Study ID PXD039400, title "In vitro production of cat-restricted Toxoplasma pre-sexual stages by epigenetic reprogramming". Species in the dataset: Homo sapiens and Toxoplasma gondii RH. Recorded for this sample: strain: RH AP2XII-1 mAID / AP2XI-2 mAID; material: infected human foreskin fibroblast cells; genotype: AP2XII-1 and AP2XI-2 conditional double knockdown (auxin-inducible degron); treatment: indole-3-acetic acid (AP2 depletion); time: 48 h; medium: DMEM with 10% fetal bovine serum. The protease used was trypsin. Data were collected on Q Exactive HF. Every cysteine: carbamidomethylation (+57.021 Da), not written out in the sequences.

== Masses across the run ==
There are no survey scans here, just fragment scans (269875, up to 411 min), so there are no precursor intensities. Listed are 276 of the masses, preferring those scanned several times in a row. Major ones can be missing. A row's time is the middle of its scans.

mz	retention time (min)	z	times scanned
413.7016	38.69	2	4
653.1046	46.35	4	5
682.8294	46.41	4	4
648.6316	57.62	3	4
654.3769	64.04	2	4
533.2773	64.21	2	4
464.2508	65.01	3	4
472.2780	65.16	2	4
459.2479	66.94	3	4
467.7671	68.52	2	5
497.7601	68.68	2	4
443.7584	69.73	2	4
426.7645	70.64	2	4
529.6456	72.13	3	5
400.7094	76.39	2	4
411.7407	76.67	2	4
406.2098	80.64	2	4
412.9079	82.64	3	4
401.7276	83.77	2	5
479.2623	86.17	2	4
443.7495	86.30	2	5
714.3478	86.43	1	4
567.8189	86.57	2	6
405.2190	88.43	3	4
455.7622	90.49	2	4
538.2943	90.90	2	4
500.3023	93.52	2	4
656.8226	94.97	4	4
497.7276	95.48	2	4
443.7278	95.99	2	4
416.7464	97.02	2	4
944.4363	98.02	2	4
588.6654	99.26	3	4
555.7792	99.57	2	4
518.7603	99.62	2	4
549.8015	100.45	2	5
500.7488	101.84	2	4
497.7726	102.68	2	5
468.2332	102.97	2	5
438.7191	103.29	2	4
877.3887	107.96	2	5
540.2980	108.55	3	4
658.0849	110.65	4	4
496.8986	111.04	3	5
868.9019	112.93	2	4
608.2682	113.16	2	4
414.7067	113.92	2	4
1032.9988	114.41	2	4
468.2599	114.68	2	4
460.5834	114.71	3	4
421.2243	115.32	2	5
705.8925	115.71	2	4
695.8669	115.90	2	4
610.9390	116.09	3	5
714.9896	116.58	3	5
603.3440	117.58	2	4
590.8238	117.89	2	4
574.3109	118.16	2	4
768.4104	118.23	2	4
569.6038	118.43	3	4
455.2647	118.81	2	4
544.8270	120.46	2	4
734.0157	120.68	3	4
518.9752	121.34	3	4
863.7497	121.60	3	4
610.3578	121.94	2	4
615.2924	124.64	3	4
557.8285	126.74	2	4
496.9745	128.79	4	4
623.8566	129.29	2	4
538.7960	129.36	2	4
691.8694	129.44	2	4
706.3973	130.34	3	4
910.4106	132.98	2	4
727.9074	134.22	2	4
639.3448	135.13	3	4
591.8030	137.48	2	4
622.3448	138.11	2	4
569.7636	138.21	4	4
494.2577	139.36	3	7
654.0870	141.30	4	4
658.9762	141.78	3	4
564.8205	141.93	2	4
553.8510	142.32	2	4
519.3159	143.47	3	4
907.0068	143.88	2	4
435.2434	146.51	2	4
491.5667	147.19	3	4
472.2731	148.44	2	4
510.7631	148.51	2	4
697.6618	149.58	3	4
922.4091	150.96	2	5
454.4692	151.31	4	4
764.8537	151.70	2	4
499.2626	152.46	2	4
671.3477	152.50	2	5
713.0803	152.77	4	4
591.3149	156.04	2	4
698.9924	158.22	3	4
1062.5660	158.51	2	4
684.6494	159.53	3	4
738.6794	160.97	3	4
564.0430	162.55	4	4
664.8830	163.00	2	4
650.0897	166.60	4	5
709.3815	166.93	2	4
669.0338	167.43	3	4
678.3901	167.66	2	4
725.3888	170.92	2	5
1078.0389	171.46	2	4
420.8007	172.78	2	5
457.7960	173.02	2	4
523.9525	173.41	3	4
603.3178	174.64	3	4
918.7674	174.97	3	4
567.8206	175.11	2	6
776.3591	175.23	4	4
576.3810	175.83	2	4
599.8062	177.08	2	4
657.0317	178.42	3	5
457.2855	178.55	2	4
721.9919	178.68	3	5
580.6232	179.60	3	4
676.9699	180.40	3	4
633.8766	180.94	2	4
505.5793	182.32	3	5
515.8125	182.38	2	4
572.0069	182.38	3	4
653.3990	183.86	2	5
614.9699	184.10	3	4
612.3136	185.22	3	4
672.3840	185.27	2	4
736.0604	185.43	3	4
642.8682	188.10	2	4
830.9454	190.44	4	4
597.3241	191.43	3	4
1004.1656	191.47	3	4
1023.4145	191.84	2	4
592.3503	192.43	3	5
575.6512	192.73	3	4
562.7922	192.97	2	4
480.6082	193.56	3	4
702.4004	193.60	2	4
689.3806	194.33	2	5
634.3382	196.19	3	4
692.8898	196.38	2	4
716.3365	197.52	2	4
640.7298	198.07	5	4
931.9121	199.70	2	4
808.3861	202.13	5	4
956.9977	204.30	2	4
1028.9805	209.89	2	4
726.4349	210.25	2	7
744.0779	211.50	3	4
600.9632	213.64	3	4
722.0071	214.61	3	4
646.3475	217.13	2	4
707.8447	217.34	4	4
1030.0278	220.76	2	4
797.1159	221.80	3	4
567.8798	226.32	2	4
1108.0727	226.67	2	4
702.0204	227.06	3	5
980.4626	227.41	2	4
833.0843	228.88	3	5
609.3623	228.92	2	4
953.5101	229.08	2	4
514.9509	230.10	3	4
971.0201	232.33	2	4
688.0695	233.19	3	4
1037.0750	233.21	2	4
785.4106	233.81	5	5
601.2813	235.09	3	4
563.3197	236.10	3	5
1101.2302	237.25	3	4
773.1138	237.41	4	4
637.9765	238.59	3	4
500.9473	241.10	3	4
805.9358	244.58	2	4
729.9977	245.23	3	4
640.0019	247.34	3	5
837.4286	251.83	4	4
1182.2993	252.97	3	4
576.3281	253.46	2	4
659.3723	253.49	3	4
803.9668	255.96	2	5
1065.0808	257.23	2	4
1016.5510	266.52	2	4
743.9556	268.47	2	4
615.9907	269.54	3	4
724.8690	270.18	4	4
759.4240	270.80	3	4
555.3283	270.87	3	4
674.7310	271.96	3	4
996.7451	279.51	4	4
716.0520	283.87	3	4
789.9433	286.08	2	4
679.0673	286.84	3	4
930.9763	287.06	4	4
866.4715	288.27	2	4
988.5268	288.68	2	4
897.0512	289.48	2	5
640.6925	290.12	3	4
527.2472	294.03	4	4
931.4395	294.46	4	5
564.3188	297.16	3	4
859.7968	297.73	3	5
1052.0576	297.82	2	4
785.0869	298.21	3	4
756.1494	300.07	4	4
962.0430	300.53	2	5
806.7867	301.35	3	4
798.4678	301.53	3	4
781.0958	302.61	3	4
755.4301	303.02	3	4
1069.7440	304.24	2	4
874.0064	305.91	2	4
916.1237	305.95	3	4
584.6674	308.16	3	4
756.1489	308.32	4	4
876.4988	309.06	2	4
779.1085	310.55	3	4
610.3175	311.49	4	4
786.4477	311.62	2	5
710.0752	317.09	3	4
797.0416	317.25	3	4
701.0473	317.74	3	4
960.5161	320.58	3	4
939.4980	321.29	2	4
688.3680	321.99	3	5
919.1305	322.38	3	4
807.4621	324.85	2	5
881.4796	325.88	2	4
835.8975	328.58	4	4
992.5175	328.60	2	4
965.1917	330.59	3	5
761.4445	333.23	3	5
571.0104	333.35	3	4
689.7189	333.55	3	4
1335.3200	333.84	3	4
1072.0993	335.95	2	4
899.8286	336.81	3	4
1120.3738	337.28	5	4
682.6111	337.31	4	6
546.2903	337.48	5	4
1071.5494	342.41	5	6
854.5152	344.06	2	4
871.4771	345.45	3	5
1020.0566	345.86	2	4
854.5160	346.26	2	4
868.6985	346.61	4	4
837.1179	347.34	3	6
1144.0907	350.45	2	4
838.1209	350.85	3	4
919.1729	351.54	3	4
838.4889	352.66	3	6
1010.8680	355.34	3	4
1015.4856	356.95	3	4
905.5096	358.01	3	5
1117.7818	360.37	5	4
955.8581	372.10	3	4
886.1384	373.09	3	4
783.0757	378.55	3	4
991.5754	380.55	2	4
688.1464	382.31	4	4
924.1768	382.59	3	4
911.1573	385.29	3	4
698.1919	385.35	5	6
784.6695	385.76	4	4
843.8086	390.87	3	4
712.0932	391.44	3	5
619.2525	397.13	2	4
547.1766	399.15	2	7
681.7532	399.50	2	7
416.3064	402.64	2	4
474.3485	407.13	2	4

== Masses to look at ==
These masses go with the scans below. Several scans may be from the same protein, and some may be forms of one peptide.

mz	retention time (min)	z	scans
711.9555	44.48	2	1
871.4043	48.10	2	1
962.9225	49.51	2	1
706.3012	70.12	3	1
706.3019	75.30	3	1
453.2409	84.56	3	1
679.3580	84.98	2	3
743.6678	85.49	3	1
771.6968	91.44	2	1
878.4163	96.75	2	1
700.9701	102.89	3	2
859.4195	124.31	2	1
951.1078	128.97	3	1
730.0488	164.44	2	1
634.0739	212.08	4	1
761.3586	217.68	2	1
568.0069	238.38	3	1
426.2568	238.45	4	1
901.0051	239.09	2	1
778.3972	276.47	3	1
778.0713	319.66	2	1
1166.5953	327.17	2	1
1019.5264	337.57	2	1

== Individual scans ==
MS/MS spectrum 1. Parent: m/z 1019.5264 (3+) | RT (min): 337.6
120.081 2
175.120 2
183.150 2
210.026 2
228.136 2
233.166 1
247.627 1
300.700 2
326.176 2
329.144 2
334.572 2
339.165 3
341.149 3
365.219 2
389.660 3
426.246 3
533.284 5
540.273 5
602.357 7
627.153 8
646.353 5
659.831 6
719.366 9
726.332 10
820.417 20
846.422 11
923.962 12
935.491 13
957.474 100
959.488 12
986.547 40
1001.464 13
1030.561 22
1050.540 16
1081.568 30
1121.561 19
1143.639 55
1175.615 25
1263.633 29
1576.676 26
Proposed peptide: KPTLSDVFAALPPEAQQAAADAFASELAAR
Conf.: 0.90
From: Transmembrane protein (TGVEG_237290, V4YS05, Toxoplasma gondii)
Fragment assignments: 120.081: immonium F, 175.120: y1, 329.144: int. EAQ, 646.353: y6, 935.491: y9, 957.474: y19²⁺, 1030.561: b10, 1121.561: y11, 1143.639: b11, 1263.633: y13

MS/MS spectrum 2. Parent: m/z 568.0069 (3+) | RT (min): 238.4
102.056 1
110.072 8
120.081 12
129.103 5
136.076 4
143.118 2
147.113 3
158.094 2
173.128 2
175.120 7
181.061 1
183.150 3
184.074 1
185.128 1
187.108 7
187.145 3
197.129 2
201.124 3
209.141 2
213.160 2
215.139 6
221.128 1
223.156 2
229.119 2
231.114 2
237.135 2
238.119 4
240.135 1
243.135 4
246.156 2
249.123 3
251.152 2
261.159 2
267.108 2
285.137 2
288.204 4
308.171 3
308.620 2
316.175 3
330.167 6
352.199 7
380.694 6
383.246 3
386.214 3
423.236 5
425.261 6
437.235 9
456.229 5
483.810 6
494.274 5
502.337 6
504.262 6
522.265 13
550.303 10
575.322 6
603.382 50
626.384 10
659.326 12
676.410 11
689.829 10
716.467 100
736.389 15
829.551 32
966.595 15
Proposed peptide: ITHVGLDHLLTTLIR
Conf.: 0.99
From: Transmembrane protein (TGVEG_237290, V4YS05, Toxoplasma gondii)
Fragment assignments: 110.072: immonium H, 158.094: y1-NH3, 175.120: y1, 187.145: a2, 197.129: b2-H2O, 201.124: int. LD-CO, 209.141: int. HV-CO, 215.139: b2, 223.156: int. HL-CO, 229.119: int. LD, 237.135: int. HV, 251.152: int. HL, 288.204: y2, 352.199: b3, 437.235: b8²⁺, 483.810: y8²⁺, 502.337: y4, 603.382: y5, 626.384: y11²⁺, 716.467: y6, 736.389: b7, 829.551: y7, 966.595: y8

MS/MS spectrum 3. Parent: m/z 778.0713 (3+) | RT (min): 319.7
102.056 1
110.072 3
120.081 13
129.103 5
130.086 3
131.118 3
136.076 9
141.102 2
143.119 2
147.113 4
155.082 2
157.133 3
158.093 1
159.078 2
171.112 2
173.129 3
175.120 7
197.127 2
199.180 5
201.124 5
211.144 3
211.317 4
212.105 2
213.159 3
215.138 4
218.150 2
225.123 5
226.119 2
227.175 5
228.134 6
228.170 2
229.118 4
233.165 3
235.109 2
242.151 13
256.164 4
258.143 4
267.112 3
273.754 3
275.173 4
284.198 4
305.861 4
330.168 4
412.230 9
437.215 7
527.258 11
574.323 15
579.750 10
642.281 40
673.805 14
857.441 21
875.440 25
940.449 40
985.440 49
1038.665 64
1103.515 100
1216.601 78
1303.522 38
Proposed peptide: LQFDITDLGIIYNALDDHQK
Conf.: 0.90
From: COPI associated protein, putative (BN1205_073890, B9PKM9, Toxoplasma gondii)
Fragment assignments: 110.072: immonium H, 120.081: immonium F, 129.103: y1-H2O, 130.086: y1-NH3, 136.076: immonium Y, 143.119: int. LG-CO, 147.113: y1, 171.112: int. LG, 197.127: int. IT-H2O, 199.180: int. II-CO, 201.124: int. DI-CO, 215.138: int. IT, 225.123: b2-NH3, 227.175: int. II, 229.118: int. DI, 242.151: b2, 258.143: y2-NH3, 275.173: y2, 284.198: int. LGI, 330.168: int. DIT, 412.230: y3, 527.258: y4, 642.281: y5, 940.449: y8, 1103.515: y9, 1216.601: y10

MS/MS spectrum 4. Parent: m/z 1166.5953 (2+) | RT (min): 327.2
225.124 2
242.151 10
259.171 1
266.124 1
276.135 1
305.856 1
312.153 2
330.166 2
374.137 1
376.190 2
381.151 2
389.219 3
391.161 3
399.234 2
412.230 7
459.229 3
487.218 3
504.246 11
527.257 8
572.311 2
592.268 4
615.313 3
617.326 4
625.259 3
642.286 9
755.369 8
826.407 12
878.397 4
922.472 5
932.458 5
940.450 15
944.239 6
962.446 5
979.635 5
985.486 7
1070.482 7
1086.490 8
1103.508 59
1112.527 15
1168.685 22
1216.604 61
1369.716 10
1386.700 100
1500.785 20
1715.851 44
Same neutral mass as scan 3, at another charge, but 8 min later. Shared peaks include scan 3's b2, y3, y4, y5, y8, y9 and y10.
Proposed peptide: LQFDITDLGIIYNALDDHQK
Conf.: 0.99
From: COPI associated protein, putative (BN1205_073890, B9PKM9, Toxoplasma gondii)
Fragment assignments: 225.124: b2-NH3, 242.151: b2, 266.124: int. HQ, 276.135: int. QF, 330.166: int. DIT, 376.190: int. FDI, 381.151: int. DHQ, 389.219: b3, 391.161: int. QFD, 412.230: y3, 487.218: b4-NH3, 504.246: b4, 527.257: y4, 617.326: b5, 625.259: y5-NH3, 642.286: y5, 755.369: y6, 826.407: y7, 940.450: y8, 1086.490: y9-NH3, 1103.508: y9, 1216.604: y10, 1386.700: y12, 1715.851: y15

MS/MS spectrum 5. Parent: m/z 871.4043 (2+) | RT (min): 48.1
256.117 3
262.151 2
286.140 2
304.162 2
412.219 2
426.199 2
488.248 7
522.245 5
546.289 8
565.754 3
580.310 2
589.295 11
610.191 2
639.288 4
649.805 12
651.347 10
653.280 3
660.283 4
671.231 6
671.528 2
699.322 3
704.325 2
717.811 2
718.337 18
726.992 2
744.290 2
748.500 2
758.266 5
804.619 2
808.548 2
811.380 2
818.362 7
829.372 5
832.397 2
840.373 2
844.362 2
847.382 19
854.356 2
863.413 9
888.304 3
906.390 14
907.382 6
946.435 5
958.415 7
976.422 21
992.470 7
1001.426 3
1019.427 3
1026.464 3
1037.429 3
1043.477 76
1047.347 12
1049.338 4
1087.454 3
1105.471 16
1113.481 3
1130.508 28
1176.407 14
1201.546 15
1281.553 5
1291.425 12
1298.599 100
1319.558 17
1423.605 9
Proposed peptide: GLGSEPASPQNDTPESR
Conf.: 0.99
From: Uncharacterized protein (BN1205_051410, B9QH35, Toxoplasma gondii)
Fragment assignments: 262.151: y2, 426.199: b5-H2O, 488.248: y4, 522.245: y9²⁺, 565.754: y10²⁺, 589.295: y5, 649.805: y12²⁺, 699.322: b8, 704.325: y6, 818.362: y7, 946.435: y8, 1026.464: y9-NH3, 1043.477: y9, 1113.481: y10-NH3, 1130.508: y10, 1201.546: y11, 1281.553: y12-NH3, 1298.599: y12

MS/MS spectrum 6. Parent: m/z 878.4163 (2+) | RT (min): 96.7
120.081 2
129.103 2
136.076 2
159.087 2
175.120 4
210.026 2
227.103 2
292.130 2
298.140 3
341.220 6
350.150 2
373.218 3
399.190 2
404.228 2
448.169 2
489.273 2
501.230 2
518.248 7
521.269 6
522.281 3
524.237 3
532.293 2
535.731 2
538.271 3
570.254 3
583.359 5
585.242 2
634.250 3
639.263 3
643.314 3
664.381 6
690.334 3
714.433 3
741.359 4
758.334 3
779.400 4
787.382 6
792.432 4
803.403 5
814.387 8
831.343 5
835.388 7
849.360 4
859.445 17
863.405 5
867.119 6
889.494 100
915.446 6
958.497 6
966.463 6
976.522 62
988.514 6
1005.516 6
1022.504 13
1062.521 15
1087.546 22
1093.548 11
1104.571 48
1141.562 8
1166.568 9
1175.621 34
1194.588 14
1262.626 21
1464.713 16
Proposed peptide: GFSSDSAQSPGAFLQTR
Conf.: 0.90
From: Transmembrane protein (TGVEG_237290, V4YS05, Toxoplasma gondii)
Fragment assignments: 120.081: immonium F, 175.120: y1, 292.130: b3, 404.228: y3, 634.250: b7-H2O, 664.381: y5, 792.432: y7, 889.494: y8, 976.522: y9, 1087.546: y10-NH3, 1104.571: y10, 1175.621: y11, 1464.713: y14

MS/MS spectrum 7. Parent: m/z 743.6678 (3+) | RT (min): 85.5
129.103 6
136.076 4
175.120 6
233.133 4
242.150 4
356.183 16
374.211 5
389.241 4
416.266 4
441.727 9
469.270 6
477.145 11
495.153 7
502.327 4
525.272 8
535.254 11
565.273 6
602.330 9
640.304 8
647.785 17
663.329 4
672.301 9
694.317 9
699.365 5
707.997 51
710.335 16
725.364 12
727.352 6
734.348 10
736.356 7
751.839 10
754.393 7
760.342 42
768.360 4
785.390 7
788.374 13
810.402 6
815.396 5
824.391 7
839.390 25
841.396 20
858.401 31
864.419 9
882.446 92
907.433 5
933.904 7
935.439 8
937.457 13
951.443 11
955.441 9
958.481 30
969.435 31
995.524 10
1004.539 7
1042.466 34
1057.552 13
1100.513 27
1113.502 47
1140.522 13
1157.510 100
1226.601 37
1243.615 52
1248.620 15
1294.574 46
Proposed peptide: KYAMTDPQHGMQFEEFNR
Conf.: 0.99
From: COPI associated protein, putative (BN1205_073890, B9PKM9, Toxoplasma gondii)
Fragment assignments: 136.076: immonium Y, 175.120: y1, 565.273: y4, 647.785: y10²⁺, 694.317: y5, 751.839: y12-NH3²⁺, 760.342: y12²⁺, 841.396: y6, 907.433: a8, 933.904: y15²⁺, 935.439: b8, 951.443: y7-H2O, 969.435: y7, 1157.510: y9, 1294.574: y10

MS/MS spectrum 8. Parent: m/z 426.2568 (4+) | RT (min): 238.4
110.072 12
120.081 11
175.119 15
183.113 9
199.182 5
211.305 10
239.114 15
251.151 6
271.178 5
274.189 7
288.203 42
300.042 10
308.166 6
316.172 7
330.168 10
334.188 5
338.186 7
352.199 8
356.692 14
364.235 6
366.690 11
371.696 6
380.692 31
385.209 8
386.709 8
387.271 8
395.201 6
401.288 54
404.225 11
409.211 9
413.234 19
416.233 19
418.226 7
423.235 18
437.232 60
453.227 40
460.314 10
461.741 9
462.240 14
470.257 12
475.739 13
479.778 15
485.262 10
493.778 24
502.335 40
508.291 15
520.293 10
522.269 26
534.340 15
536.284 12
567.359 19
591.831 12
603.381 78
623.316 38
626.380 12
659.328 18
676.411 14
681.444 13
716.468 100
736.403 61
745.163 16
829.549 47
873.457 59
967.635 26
The same neutral mass as scan 2, in a different charge state and at about the same time. Shared peaks include that scan's b8²⁺, y1, y2, y4, y5, y6, y7 and y11²⁺.
Proposed peptide: ITHVGLDHLLTTLIR
Conf.: 0.99
From: Transmembrane protein (TGVEG_237290, V4YS05, Toxoplasma gondii)
Fragment assignments: 110.072: immonium H, 175.119: y1, 239.114: int. TH, 251.151: int. HL, 271.178: y2-NH3, 288.203: y2, 334.188: b3-H2O, 352.199: b3, 364.235: int. HLL, 385.209: int. VGLD, 401.288: y3, 437.232: b8²⁺, 493.778: b9²⁺, 502.335: y4, 508.291: b5, 591.831: b11-H2O²⁺, 603.381: y5, 626.380: y11²⁺, 716.468: y6, 736.403: b7, 829.549: y7, 873.457: b8

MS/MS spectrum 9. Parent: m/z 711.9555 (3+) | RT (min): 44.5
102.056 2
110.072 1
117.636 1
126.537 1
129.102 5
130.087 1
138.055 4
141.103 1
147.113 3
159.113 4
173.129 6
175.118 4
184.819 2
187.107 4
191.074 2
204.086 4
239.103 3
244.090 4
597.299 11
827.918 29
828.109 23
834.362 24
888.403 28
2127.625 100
Proposed peptide: unidentified

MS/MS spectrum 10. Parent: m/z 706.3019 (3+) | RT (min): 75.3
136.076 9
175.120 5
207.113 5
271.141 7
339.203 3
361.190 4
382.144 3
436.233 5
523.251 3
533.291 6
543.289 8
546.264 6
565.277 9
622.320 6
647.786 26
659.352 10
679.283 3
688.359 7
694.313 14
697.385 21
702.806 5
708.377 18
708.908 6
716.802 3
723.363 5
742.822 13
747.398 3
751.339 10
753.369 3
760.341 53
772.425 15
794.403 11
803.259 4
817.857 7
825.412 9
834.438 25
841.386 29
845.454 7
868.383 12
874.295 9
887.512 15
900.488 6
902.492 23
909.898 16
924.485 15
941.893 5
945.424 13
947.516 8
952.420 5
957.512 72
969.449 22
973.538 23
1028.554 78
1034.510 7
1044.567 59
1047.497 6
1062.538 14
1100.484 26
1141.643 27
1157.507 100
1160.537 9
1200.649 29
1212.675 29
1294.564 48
Relative to scan 7, this peptide measures about 112.10 Da lighter. The peaks in common include scan 7's y4, y5, y6, y7, y9, y10, y10²⁺ and y12²⁺.
Proposed peptide: YAM[Oxidation]TDPQHGMQFEEFNR
Conf.: 0.99
From: COPI associated protein, putative (BN1205_073890, B9PKM9, Toxoplasma gondii)
Fragment assignments: 136.076: immonium Y, 175.120: y1, 207.113: a2, 382.144: b3, 436.233: y3, 565.277: y4, 647.786: y10²⁺, 694.313: y5, 702.806: y11-H2O²⁺, 751.339: y12-H2O²⁺, 760.341: y12²⁺, 817.857: y13²⁺, 841.386: y6, 868.383: y14²⁺, 909.898: y15-CH4SO²⁺, 941.893: y15²⁺, 952.420: y7-NH3, 969.449: y7, 1100.484: y8, 1157.507: y9, 1294.564: y10
Apparently also in the isolation window: SNFDISTQTIER (2+), giving 747.398: y6, 834.438: y7, 947.516: y8, 1062.538: y9

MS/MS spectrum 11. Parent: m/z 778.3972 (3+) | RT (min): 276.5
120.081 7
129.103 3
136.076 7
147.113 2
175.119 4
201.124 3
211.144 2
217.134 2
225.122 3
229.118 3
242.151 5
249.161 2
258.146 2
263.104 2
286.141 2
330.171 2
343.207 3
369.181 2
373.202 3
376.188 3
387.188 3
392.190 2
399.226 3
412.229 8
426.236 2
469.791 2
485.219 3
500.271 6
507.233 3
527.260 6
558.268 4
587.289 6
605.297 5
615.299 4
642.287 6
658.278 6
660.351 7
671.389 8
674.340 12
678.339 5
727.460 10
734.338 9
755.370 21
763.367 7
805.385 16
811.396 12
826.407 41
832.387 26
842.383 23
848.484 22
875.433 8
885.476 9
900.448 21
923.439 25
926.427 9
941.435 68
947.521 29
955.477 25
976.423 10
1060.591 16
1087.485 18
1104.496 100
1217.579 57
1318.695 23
Compared with scan 3, the neutral mass is about 0.98 Da heavier. Recurring here: that scan's b2, y1, y3, y4 and y5. Moved by the same mass: that scan's y8 to 941.435, y9 to 1104.496, y10 to 1217.579.
Proposed peptide: LQFDITDLGIIYN[Deamidated]ALDDHQK
Conf.: 0.98
From: COPI associated protein, putative (BN1205_073890, B9PKM9, Toxoplasma gondii)
Fragment assignments: 120.081: immonium F, 129.103: y1-H2O, 136.076: immonium Y, 147.113: y1, 201.124: int. DI-CO, 225.122: b2-NH3, 229.118: int. DI, 242.151: b2, 258.146: y2-NH3, 263.104: int. FD, 286.141: int. DLG, 369.181: y6-H2O²⁺, 376.188: int. FDI, 387.188: int. TDLG, 399.226: int. DLGI, 412.229: y3, 527.260: y4, 642.287: y5, 755.370: y6, 826.407: y7, 941.435: y8, 1104.496: y9, 1217.579: y10

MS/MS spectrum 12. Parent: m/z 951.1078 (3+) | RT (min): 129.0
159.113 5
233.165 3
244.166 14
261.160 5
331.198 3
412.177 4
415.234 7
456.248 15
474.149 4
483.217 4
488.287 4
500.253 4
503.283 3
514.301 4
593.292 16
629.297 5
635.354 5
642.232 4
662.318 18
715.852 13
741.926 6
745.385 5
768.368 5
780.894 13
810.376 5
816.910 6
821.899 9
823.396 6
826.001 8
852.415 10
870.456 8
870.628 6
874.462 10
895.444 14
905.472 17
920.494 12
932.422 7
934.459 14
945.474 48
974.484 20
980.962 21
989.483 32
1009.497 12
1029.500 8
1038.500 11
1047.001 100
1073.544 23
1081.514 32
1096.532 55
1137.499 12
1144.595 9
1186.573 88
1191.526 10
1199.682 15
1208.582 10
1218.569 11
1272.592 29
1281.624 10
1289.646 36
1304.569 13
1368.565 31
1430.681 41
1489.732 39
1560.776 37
Proposed peptide: SVNDDEVDSTSAAAEASEKAEELATSPK
Conf.: 0.90
From: Uncharacterized protein (BN1205_051410, B9QH35, Toxoplasma gondii)
Fragment assignments: 159.113: a2, 244.166: y2, 331.198: y3, 474.149: int. NDDE, 503.283: y5, 642.232: b6-H2O, 745.385: y14²⁺, 780.894: y15²⁺, 874.462: y8, 895.444: y18²⁺, 945.474: y9, 980.962: y20-NH3²⁺, 989.483: y20²⁺, 1038.500: y21-NH3²⁺, 1047.001: y21²⁺, 1096.532: y22²⁺, 1218.569: y24²⁺, 1289.646: y12, 1304.569: b26²⁺, 1489.732: y14, 1560.776: y15

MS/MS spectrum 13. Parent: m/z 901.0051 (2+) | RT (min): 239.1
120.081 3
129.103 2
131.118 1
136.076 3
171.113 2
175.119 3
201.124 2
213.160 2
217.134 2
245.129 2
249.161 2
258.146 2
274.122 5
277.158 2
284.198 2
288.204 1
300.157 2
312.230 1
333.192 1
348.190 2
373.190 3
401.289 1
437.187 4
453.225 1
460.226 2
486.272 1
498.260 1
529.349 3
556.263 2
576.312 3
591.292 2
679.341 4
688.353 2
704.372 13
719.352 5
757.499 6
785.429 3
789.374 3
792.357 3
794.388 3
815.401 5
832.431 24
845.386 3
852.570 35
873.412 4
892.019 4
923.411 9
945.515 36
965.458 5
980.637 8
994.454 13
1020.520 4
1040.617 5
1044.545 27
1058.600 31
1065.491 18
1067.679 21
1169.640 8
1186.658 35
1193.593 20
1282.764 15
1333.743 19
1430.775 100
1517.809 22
Proposed peptide: VALSPFQLLQQNSLSR
Conf.: 0.99
From: Transmembrane protein (TGVEG_237290, V4YS05, Toxoplasma gondii)
Fragment assignments: 120.081: immonium F, 171.113: b2, 175.119: y1, 201.124: int. LS, 217.134: int. PF-CO, 245.129: int. PF, 284.198: b3, 373.190: int. PFQ, 486.272: int. PFQL, 576.312: y5, 704.372: y6, 815.401: y7-NH3, 832.431: y7, 945.515: y8, 1058.600: y9, 1169.640: y10-NH3, 1186.658: y10, 1430.775: y12, 1517.809: y13

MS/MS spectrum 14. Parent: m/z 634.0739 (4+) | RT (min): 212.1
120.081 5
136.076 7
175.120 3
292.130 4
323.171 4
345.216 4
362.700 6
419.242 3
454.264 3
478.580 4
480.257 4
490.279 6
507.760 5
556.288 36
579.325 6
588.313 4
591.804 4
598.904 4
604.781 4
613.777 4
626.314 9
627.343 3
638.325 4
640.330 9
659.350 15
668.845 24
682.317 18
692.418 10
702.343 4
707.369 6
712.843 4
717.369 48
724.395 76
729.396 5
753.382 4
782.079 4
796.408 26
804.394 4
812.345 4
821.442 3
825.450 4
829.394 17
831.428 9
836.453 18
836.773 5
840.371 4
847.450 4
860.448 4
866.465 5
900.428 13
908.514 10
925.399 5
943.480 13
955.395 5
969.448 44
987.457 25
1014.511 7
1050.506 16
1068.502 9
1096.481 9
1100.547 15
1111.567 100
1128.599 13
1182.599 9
Proposed peptide: KGDSFFFASLPGPAPAFHANEVAR
Conf.: 0.99
From: Transmembrane protein (TGVEG_237290, V4YS05, Toxoplasma gondii)
Fragment assignments: 120.081: immonium F, 175.120: y1, 323.171: int. PGPA, 478.580: y14³⁺, 507.760: y9²⁺, 556.288: y10²⁺, 588.313: y5, 591.804: y11²⁺, 640.330: y12²⁺, 659.350: y6, 668.845: y13²⁺, 682.317: b6, 717.369: y14²⁺, 796.408: y7, 829.394: b7, 900.428: b8, 943.480: y8, 969.448: b9-H2O, 987.457: b9, 1014.511: y9, 1100.547: b10, 1111.567: y10, 1182.599: y11
Apparently also in the isolation window: TTGIVLDSGDGVSHTVPIYEGYALPHAIMR (5+), giving 419.242: y3, 490.279: y4, 627.343: y5, 724.395: y6, 908.514: y8, 1128.599: y10

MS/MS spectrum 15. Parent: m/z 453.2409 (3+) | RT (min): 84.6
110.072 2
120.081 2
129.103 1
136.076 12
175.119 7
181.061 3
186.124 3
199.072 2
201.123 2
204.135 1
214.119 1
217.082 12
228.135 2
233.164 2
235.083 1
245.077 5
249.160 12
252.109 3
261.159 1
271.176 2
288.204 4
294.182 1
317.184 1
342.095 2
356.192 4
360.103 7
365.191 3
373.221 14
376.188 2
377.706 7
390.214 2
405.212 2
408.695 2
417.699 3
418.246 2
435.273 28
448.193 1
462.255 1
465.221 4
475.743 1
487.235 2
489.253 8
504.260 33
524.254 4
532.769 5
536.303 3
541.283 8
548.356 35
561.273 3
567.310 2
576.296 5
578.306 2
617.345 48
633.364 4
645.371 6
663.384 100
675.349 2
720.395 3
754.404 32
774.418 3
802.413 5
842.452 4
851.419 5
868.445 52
Proposed peptide: YINVNHLMPTR
Conf.: 0.99
From: Ribosomal protein L27, putative (BN1205_072030, A0A0F7V234, Toxoplasma gondii)
Fragment assignments: 110.072: immonium H, 136.076: immonium Y, 175.119: y1, 186.124: int. NV-CO, 214.119: int. NV, 228.135: int. IN, 249.160: a2, 252.109: int. NH, 356.192: y3-NH3, 365.191: int. NHL, 373.221: y3, 377.706: y6²⁺, 465.221: int. NVNH, 475.743: y8-NH3²⁺, 487.235: y4-NH3, 504.260: y4, 532.769: b9-H2O²⁺, 541.283: y9²⁺, 617.345: y5, 754.404: y6, 851.419: y7-NH3, 868.445: y7
Apparently also in the isolation window: DEDIFLR (2+), giving 245.077: b2, 288.204: y2, 360.103: b3, 435.273: y3, 548.356: y4, 663.384: y5

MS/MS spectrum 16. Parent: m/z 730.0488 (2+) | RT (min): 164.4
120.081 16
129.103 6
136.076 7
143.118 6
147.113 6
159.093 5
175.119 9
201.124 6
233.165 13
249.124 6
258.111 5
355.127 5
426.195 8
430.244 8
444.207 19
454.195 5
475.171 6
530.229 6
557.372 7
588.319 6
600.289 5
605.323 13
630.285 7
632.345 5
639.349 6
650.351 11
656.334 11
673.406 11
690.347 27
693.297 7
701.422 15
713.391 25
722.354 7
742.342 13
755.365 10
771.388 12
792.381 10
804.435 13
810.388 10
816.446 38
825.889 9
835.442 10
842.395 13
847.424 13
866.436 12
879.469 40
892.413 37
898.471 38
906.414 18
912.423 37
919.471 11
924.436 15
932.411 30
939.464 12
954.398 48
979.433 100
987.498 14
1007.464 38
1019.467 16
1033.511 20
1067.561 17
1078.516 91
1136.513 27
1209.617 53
Proposed peptide: unknown

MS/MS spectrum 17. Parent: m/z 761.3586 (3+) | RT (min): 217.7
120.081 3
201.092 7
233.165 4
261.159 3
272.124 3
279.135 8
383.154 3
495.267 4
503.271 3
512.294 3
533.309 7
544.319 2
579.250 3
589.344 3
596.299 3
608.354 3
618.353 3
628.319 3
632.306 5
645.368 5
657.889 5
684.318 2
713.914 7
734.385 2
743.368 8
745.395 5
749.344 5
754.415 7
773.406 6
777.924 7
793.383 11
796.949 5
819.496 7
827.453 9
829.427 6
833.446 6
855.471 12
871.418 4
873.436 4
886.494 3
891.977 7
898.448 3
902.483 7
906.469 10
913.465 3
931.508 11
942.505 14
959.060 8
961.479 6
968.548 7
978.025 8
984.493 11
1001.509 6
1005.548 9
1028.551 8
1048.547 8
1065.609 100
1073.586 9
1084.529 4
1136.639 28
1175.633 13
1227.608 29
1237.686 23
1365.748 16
Proposed peptide: unknown

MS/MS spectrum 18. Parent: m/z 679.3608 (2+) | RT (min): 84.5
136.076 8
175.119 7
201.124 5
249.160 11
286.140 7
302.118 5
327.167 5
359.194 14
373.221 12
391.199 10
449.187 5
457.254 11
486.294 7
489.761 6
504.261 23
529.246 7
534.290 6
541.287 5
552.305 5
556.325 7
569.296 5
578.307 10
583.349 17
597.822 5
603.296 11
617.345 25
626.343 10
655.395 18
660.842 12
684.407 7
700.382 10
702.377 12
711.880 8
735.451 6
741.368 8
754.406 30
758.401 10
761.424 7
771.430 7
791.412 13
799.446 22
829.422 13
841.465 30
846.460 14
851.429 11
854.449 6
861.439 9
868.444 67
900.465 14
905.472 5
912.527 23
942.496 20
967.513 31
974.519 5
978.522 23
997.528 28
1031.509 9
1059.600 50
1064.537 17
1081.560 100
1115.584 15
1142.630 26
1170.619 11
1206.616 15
Same neutral mass as scan 15, at another charge and at about the same time. Recurring here: scan 15's y1, y3, y4, y5, y6, y7 and y9²⁺.
Proposed peptide: YINVNHLMPTR
Conf.: 0.99
From: Ribosomal protein L27, putative (BN1205_072030, A0A0F7V234, Toxoplasma gondii)
Fragment assignments: 136.076: immonium Y, 175.119: y1, 249.160: a2, 373.221: y3, 391.199: b3, 504.261: y4, 541.287: y9²⁺, 597.822: y10²⁺, 617.345: y5, 741.368: b6, 754.406: y6, 851.429: y7-NH3, 854.449: b7, 868.444: y7, 967.513: y8, 1064.537: b9-H2O, 1081.560: y9
Apparently also in the isolation window: NPEGLVLHGHHWVVPNAR (3+), giving 457.254: y4, 556.325: y5, 655.395: y6, 841.465: y7, 1115.584: y9

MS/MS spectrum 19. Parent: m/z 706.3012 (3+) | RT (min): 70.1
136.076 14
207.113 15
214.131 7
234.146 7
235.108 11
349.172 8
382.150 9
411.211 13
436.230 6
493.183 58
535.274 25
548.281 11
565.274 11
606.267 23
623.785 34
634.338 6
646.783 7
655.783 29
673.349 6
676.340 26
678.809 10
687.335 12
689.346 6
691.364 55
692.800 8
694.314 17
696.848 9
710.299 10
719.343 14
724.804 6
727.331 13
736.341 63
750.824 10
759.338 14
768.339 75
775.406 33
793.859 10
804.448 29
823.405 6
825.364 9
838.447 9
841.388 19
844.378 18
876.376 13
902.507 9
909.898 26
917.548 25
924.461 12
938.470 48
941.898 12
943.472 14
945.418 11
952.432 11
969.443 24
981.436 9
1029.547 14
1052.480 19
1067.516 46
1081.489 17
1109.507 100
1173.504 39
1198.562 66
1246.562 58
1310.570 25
Same precursor as scan 10, but 5 min earlier. A modification may sit on another residue here, which would move the fragments between the two sites. Shared peaks include scan 10's y3, y4, y5, y6, y7 and y15²⁺.
Proposed peptide: YAMTDPQHGM[Oxidation]QFEEFNR
Conf.: 0.99
From: COPI associated protein, putative (BN1205_073890, B9PKM9, Toxoplasma gondii)
Fragment assignments: 136.076: immonium Y, 207.113: a2, 235.108: b2, 436.230: y3, 565.274: y4, 623.785: y10-CH4SO²⁺, 646.783: y10-H2O²⁺, 655.783: y10²⁺, 694.314: y5, 736.341: y12-CH4SO²⁺, 759.338: y12-H2O²⁺, 768.339: y12²⁺, 841.388: y6, 844.378: y14-CH4SO²⁺, 876.376: y14²⁺, 909.898: y15-CH4SO²⁺, 941.898: y15²⁺, 969.443: y7, 1052.480: y8-CH4SO, 1109.507: y9-CH4SO, 1173.504: y9, 1246.562: y10-CH4SO, 1310.570: y10
Apparently also in the isolation window: VLMEYVQASSGAR (2+), giving 548.281: y6, 676.340: y7, 775.406: y8, 938.470: y9, 1067.516: y10

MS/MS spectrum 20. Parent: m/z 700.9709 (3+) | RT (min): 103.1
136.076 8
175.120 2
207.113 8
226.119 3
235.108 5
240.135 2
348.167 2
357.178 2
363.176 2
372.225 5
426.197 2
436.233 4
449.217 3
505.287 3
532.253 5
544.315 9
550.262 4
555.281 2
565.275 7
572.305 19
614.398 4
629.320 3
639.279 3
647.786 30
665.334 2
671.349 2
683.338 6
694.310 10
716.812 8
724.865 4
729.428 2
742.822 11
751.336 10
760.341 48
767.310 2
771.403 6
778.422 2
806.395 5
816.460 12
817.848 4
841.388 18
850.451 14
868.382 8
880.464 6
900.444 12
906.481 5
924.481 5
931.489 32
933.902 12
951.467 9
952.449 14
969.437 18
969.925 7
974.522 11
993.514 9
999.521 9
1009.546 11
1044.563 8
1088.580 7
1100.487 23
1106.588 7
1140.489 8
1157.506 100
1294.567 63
Compared with scan 19, the neutral mass is about 15.99 Da lighter. Shared peaks include that scan's b2, y3, y4, y5, y6 and y7. Shifted by that mass, divided by the ion's charge: scan 19's y9 to 1157.506, y10 to 1294.567, y10²⁺ to 647.786, y12²⁺ to 760.341, y14²⁺ to 868.382.
Proposed peptide: YAMTDPQHGMQFEEFNR
Conf.: 0.99
From: COPI associated protein, putative (BN1205_073890, B9PKM9, Toxoplasma gondii)
Fragment assignments: 136.076: immonium Y, 175.120: y1, 207.113: a2, 226.119: int. PQ, 235.108: b2, 363.176: int. PQH, 436.233: y3, 565.275: y4, 639.279: y10-NH3²⁺, 647.786: y10²⁺, 694.310: y5, 751.336: y12-H2O²⁺, 760.341: y12²⁺, 817.848: y13²⁺, 841.388: y6, 868.382: y14²⁺, 933.902: y15²⁺, 969.437: y7, 1100.487: y8, 1140.489: y9-NH3, 1157.506: y9, 1294.567: y10

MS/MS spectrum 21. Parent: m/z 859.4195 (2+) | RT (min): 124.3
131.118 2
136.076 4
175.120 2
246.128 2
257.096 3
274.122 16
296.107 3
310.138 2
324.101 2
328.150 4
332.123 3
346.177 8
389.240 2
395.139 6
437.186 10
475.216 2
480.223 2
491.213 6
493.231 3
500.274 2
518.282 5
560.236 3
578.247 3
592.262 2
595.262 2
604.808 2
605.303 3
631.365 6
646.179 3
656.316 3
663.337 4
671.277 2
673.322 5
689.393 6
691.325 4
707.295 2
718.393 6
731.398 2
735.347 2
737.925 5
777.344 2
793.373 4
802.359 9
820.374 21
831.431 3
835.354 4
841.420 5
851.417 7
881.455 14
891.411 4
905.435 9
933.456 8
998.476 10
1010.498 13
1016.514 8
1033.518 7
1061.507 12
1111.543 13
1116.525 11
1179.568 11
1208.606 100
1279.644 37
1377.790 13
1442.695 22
Proposed peptide: LCYAPTEYSLEIEK with an M+2 precursor
Conf.: 0.99
From: Uncharacterized protein (BN1205_051410, B9QH35, Toxoplasma gondii)
Fragment assignments: 136.076: immonium Y, 246.128: a2, 274.122: b2, 296.107: int. CY-CO, 310.138: int. PTE-H2O, 324.101: int. CY, 328.150: int. PTE, 389.240: y3, 395.139: int. CYA, 437.186: b3, 491.213: int. PTEY, 493.231: int. EYSL, 500.274: y4-H2O, 518.282: y4, 578.247: int. PTEYS, 604.808: y10²⁺, 631.365: y5, 691.325: int. PTEYSL, 718.393: y6, 793.373: y13-NH3²⁺, 835.354: b7, 881.455: y7, 1010.498: y8, 1111.543: y9, 1208.606: y10, 1279.644: y11, 1442.695: y12

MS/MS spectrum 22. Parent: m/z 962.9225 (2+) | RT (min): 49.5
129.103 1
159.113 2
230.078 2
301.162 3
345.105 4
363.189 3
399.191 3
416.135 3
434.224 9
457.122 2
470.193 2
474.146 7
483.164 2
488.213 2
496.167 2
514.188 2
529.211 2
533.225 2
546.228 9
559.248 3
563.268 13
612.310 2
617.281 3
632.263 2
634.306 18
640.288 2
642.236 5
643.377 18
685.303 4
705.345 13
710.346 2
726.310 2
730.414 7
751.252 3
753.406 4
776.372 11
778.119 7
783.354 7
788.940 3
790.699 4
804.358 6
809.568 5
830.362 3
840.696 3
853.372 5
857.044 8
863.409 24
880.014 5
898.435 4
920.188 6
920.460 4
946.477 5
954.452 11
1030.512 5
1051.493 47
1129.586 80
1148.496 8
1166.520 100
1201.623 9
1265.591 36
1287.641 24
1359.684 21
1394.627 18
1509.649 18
Proposed peptide: SVNDDEVDSTSAAAEASEK
Conf.: 0.99
From: Uncharacterized protein (BN1205_051410, B9QH35, Toxoplasma gondii)
Fragment assignments: 129.103: y1-H2O, 159.113: a2, 230.078: int. ND, 345.105: int. NDD, 363.189: y3, 434.224: y4, 474.146: int. NDDE, 563.268: y5, 617.281: y6-NH3, 634.306: y6, 642.236: b6-H2O, 705.345: y7, 776.372: y8, 863.409: y9, 1051.493: y11, 1148.496: y12-H2O, 1166.520: y12, 1265.591: y13, 1394.627: y14, 1509.649: y15

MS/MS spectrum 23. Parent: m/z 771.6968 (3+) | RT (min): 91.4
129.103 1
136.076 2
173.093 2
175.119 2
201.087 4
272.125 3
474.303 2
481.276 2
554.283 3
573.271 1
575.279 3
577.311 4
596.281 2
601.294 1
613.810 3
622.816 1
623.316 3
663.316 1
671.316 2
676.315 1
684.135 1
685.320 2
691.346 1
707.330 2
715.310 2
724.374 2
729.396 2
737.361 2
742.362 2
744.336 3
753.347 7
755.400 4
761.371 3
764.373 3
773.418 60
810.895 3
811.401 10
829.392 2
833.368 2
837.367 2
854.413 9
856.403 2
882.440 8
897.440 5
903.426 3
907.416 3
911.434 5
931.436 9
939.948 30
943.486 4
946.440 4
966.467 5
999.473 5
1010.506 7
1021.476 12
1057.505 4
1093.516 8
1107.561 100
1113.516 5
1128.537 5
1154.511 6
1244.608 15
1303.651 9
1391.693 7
Proposed peptide: AEAYGNSTQFHPQASFPAYAR
Conf.: 0.99
From: Transmembrane protein (TGVEG_237290, V4YS05, Toxoplasma gondii)
Fragment assignments: 136.076: immonium Y, 173.093: a2, 175.119: y1, 201.087: b2, 272.125: b3, 554.283: y10²⁺, 577.311: y5, 613.810: y11-H2O²⁺, 622.816: y11²⁺, 724.374: y6, 810.895: y14²⁺, 811.401: y7, 854.413: y15²⁺, 882.440: y8, 911.434: y16²⁺, 931.436: y17-NH3²⁺, 939.948: y17²⁺, 1010.506: y9, 1021.476: y18²⁺, 1107.561: y10, 1244.608: y11, 1391.693: y12

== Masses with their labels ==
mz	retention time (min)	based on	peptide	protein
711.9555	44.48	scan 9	unknown	-
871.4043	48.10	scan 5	GLGSEPASPQNDTPESR	Uncharacterized protein (B9QH35)
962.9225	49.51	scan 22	SVNDDEVDSTSAAAEASEK	Uncharacterized protein (B9QH35)
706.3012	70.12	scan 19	YAMTDPQHGM[Oxidation]QFEEFNR	COPI associated protein, putative (B9PKM9)
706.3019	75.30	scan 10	YAM[Oxidation]TDPQHGMQFEEFNR	COPI associated protein, putative (B9PKM9)
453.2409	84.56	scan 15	YINVNHLMPTR	Ribosomal protein L27, putative (A0A0F7V234)
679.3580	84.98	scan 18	YINVNHLMPTR	Ribosomal protein L27, putative (A0A0F7V234)
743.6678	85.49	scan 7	KYAMTDPQHGMQFEEFNR	COPI associated protein, putative (B9PKM9)
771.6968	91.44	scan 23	AEAYGNSTQFHPQASFPAYAR	Transmembrane protein (V4YS05)
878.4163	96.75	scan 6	GFSSDSAQSPGAFLQTR	Transmembrane protein (V4YS05)
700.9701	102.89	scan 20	YAMTDPQHGMQFEEFNR	COPI associated protein, putative (B9PKM9)
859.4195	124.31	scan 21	LCYAPTEYSLEIEK with an M+2 precursor	Uncharacterized protein (B9QH35)
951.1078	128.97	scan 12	SVNDDEVDSTSAAAEASEKAEELATSPK	Uncharacterized protein (B9QH35)
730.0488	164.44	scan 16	unknown	-
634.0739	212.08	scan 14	KGDSFFFASLPGPAPAFHANEVAR	Transmembrane protein (V4YS05)
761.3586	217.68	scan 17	unknown	-
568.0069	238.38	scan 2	ITHVGLDHLLTTLIR	Transmembrane protein (V4YS05)
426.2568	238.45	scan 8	ITHVGLDHLLTTLIR	Transmembrane protein (V4YS05)
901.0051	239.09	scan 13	VALSPFQLLQQNSLSR	Transmembrane protein (V4YS05)
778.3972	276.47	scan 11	LQFDITDLGIIYN[Deamidated]ALDDHQK	COPI associated protein, putative (B9PKM9)
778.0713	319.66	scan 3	LQFDITDLGIIYNALDDHQK	COPI associated protein, putative (B9PKM9)
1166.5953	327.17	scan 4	LQFDITDLGIIYNALDDHQK	COPI associated protein, putative (B9PKM9)
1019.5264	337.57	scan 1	KPTLSDVFAALPPEAQQAAADAFASELAAR	Transmembrane protein (V4YS05)

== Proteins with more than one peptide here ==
- Scans 1, 2, 6, 8, 13, 14 and 23: 6 peptides of Transmembrane protein (TGVEG_237290, V4YS05, Toxoplasma gondii). These scans cover residues 396-410, 972-988, 1259-1279, 1298-1327, 1796-1811 and 2057-2080 of its 2088 residues.
- Scans 3, 4, 7, 10, 11, 19 and 20: 3 peptides of COPI associated protein, putative (BN1205_073890, B9PKM9, Toxoplasma gondii). These scans cover residues 205-222 and 232-251 of its 270 residues.
- Scans 5, 12, 21 and 22: 4 peptides of Uncharacterized protein (BN1205_051410, B9QH35, Toxoplasma gondii). These scans cover residues 120-147, 183-199 and 690-703 of its 705 residues.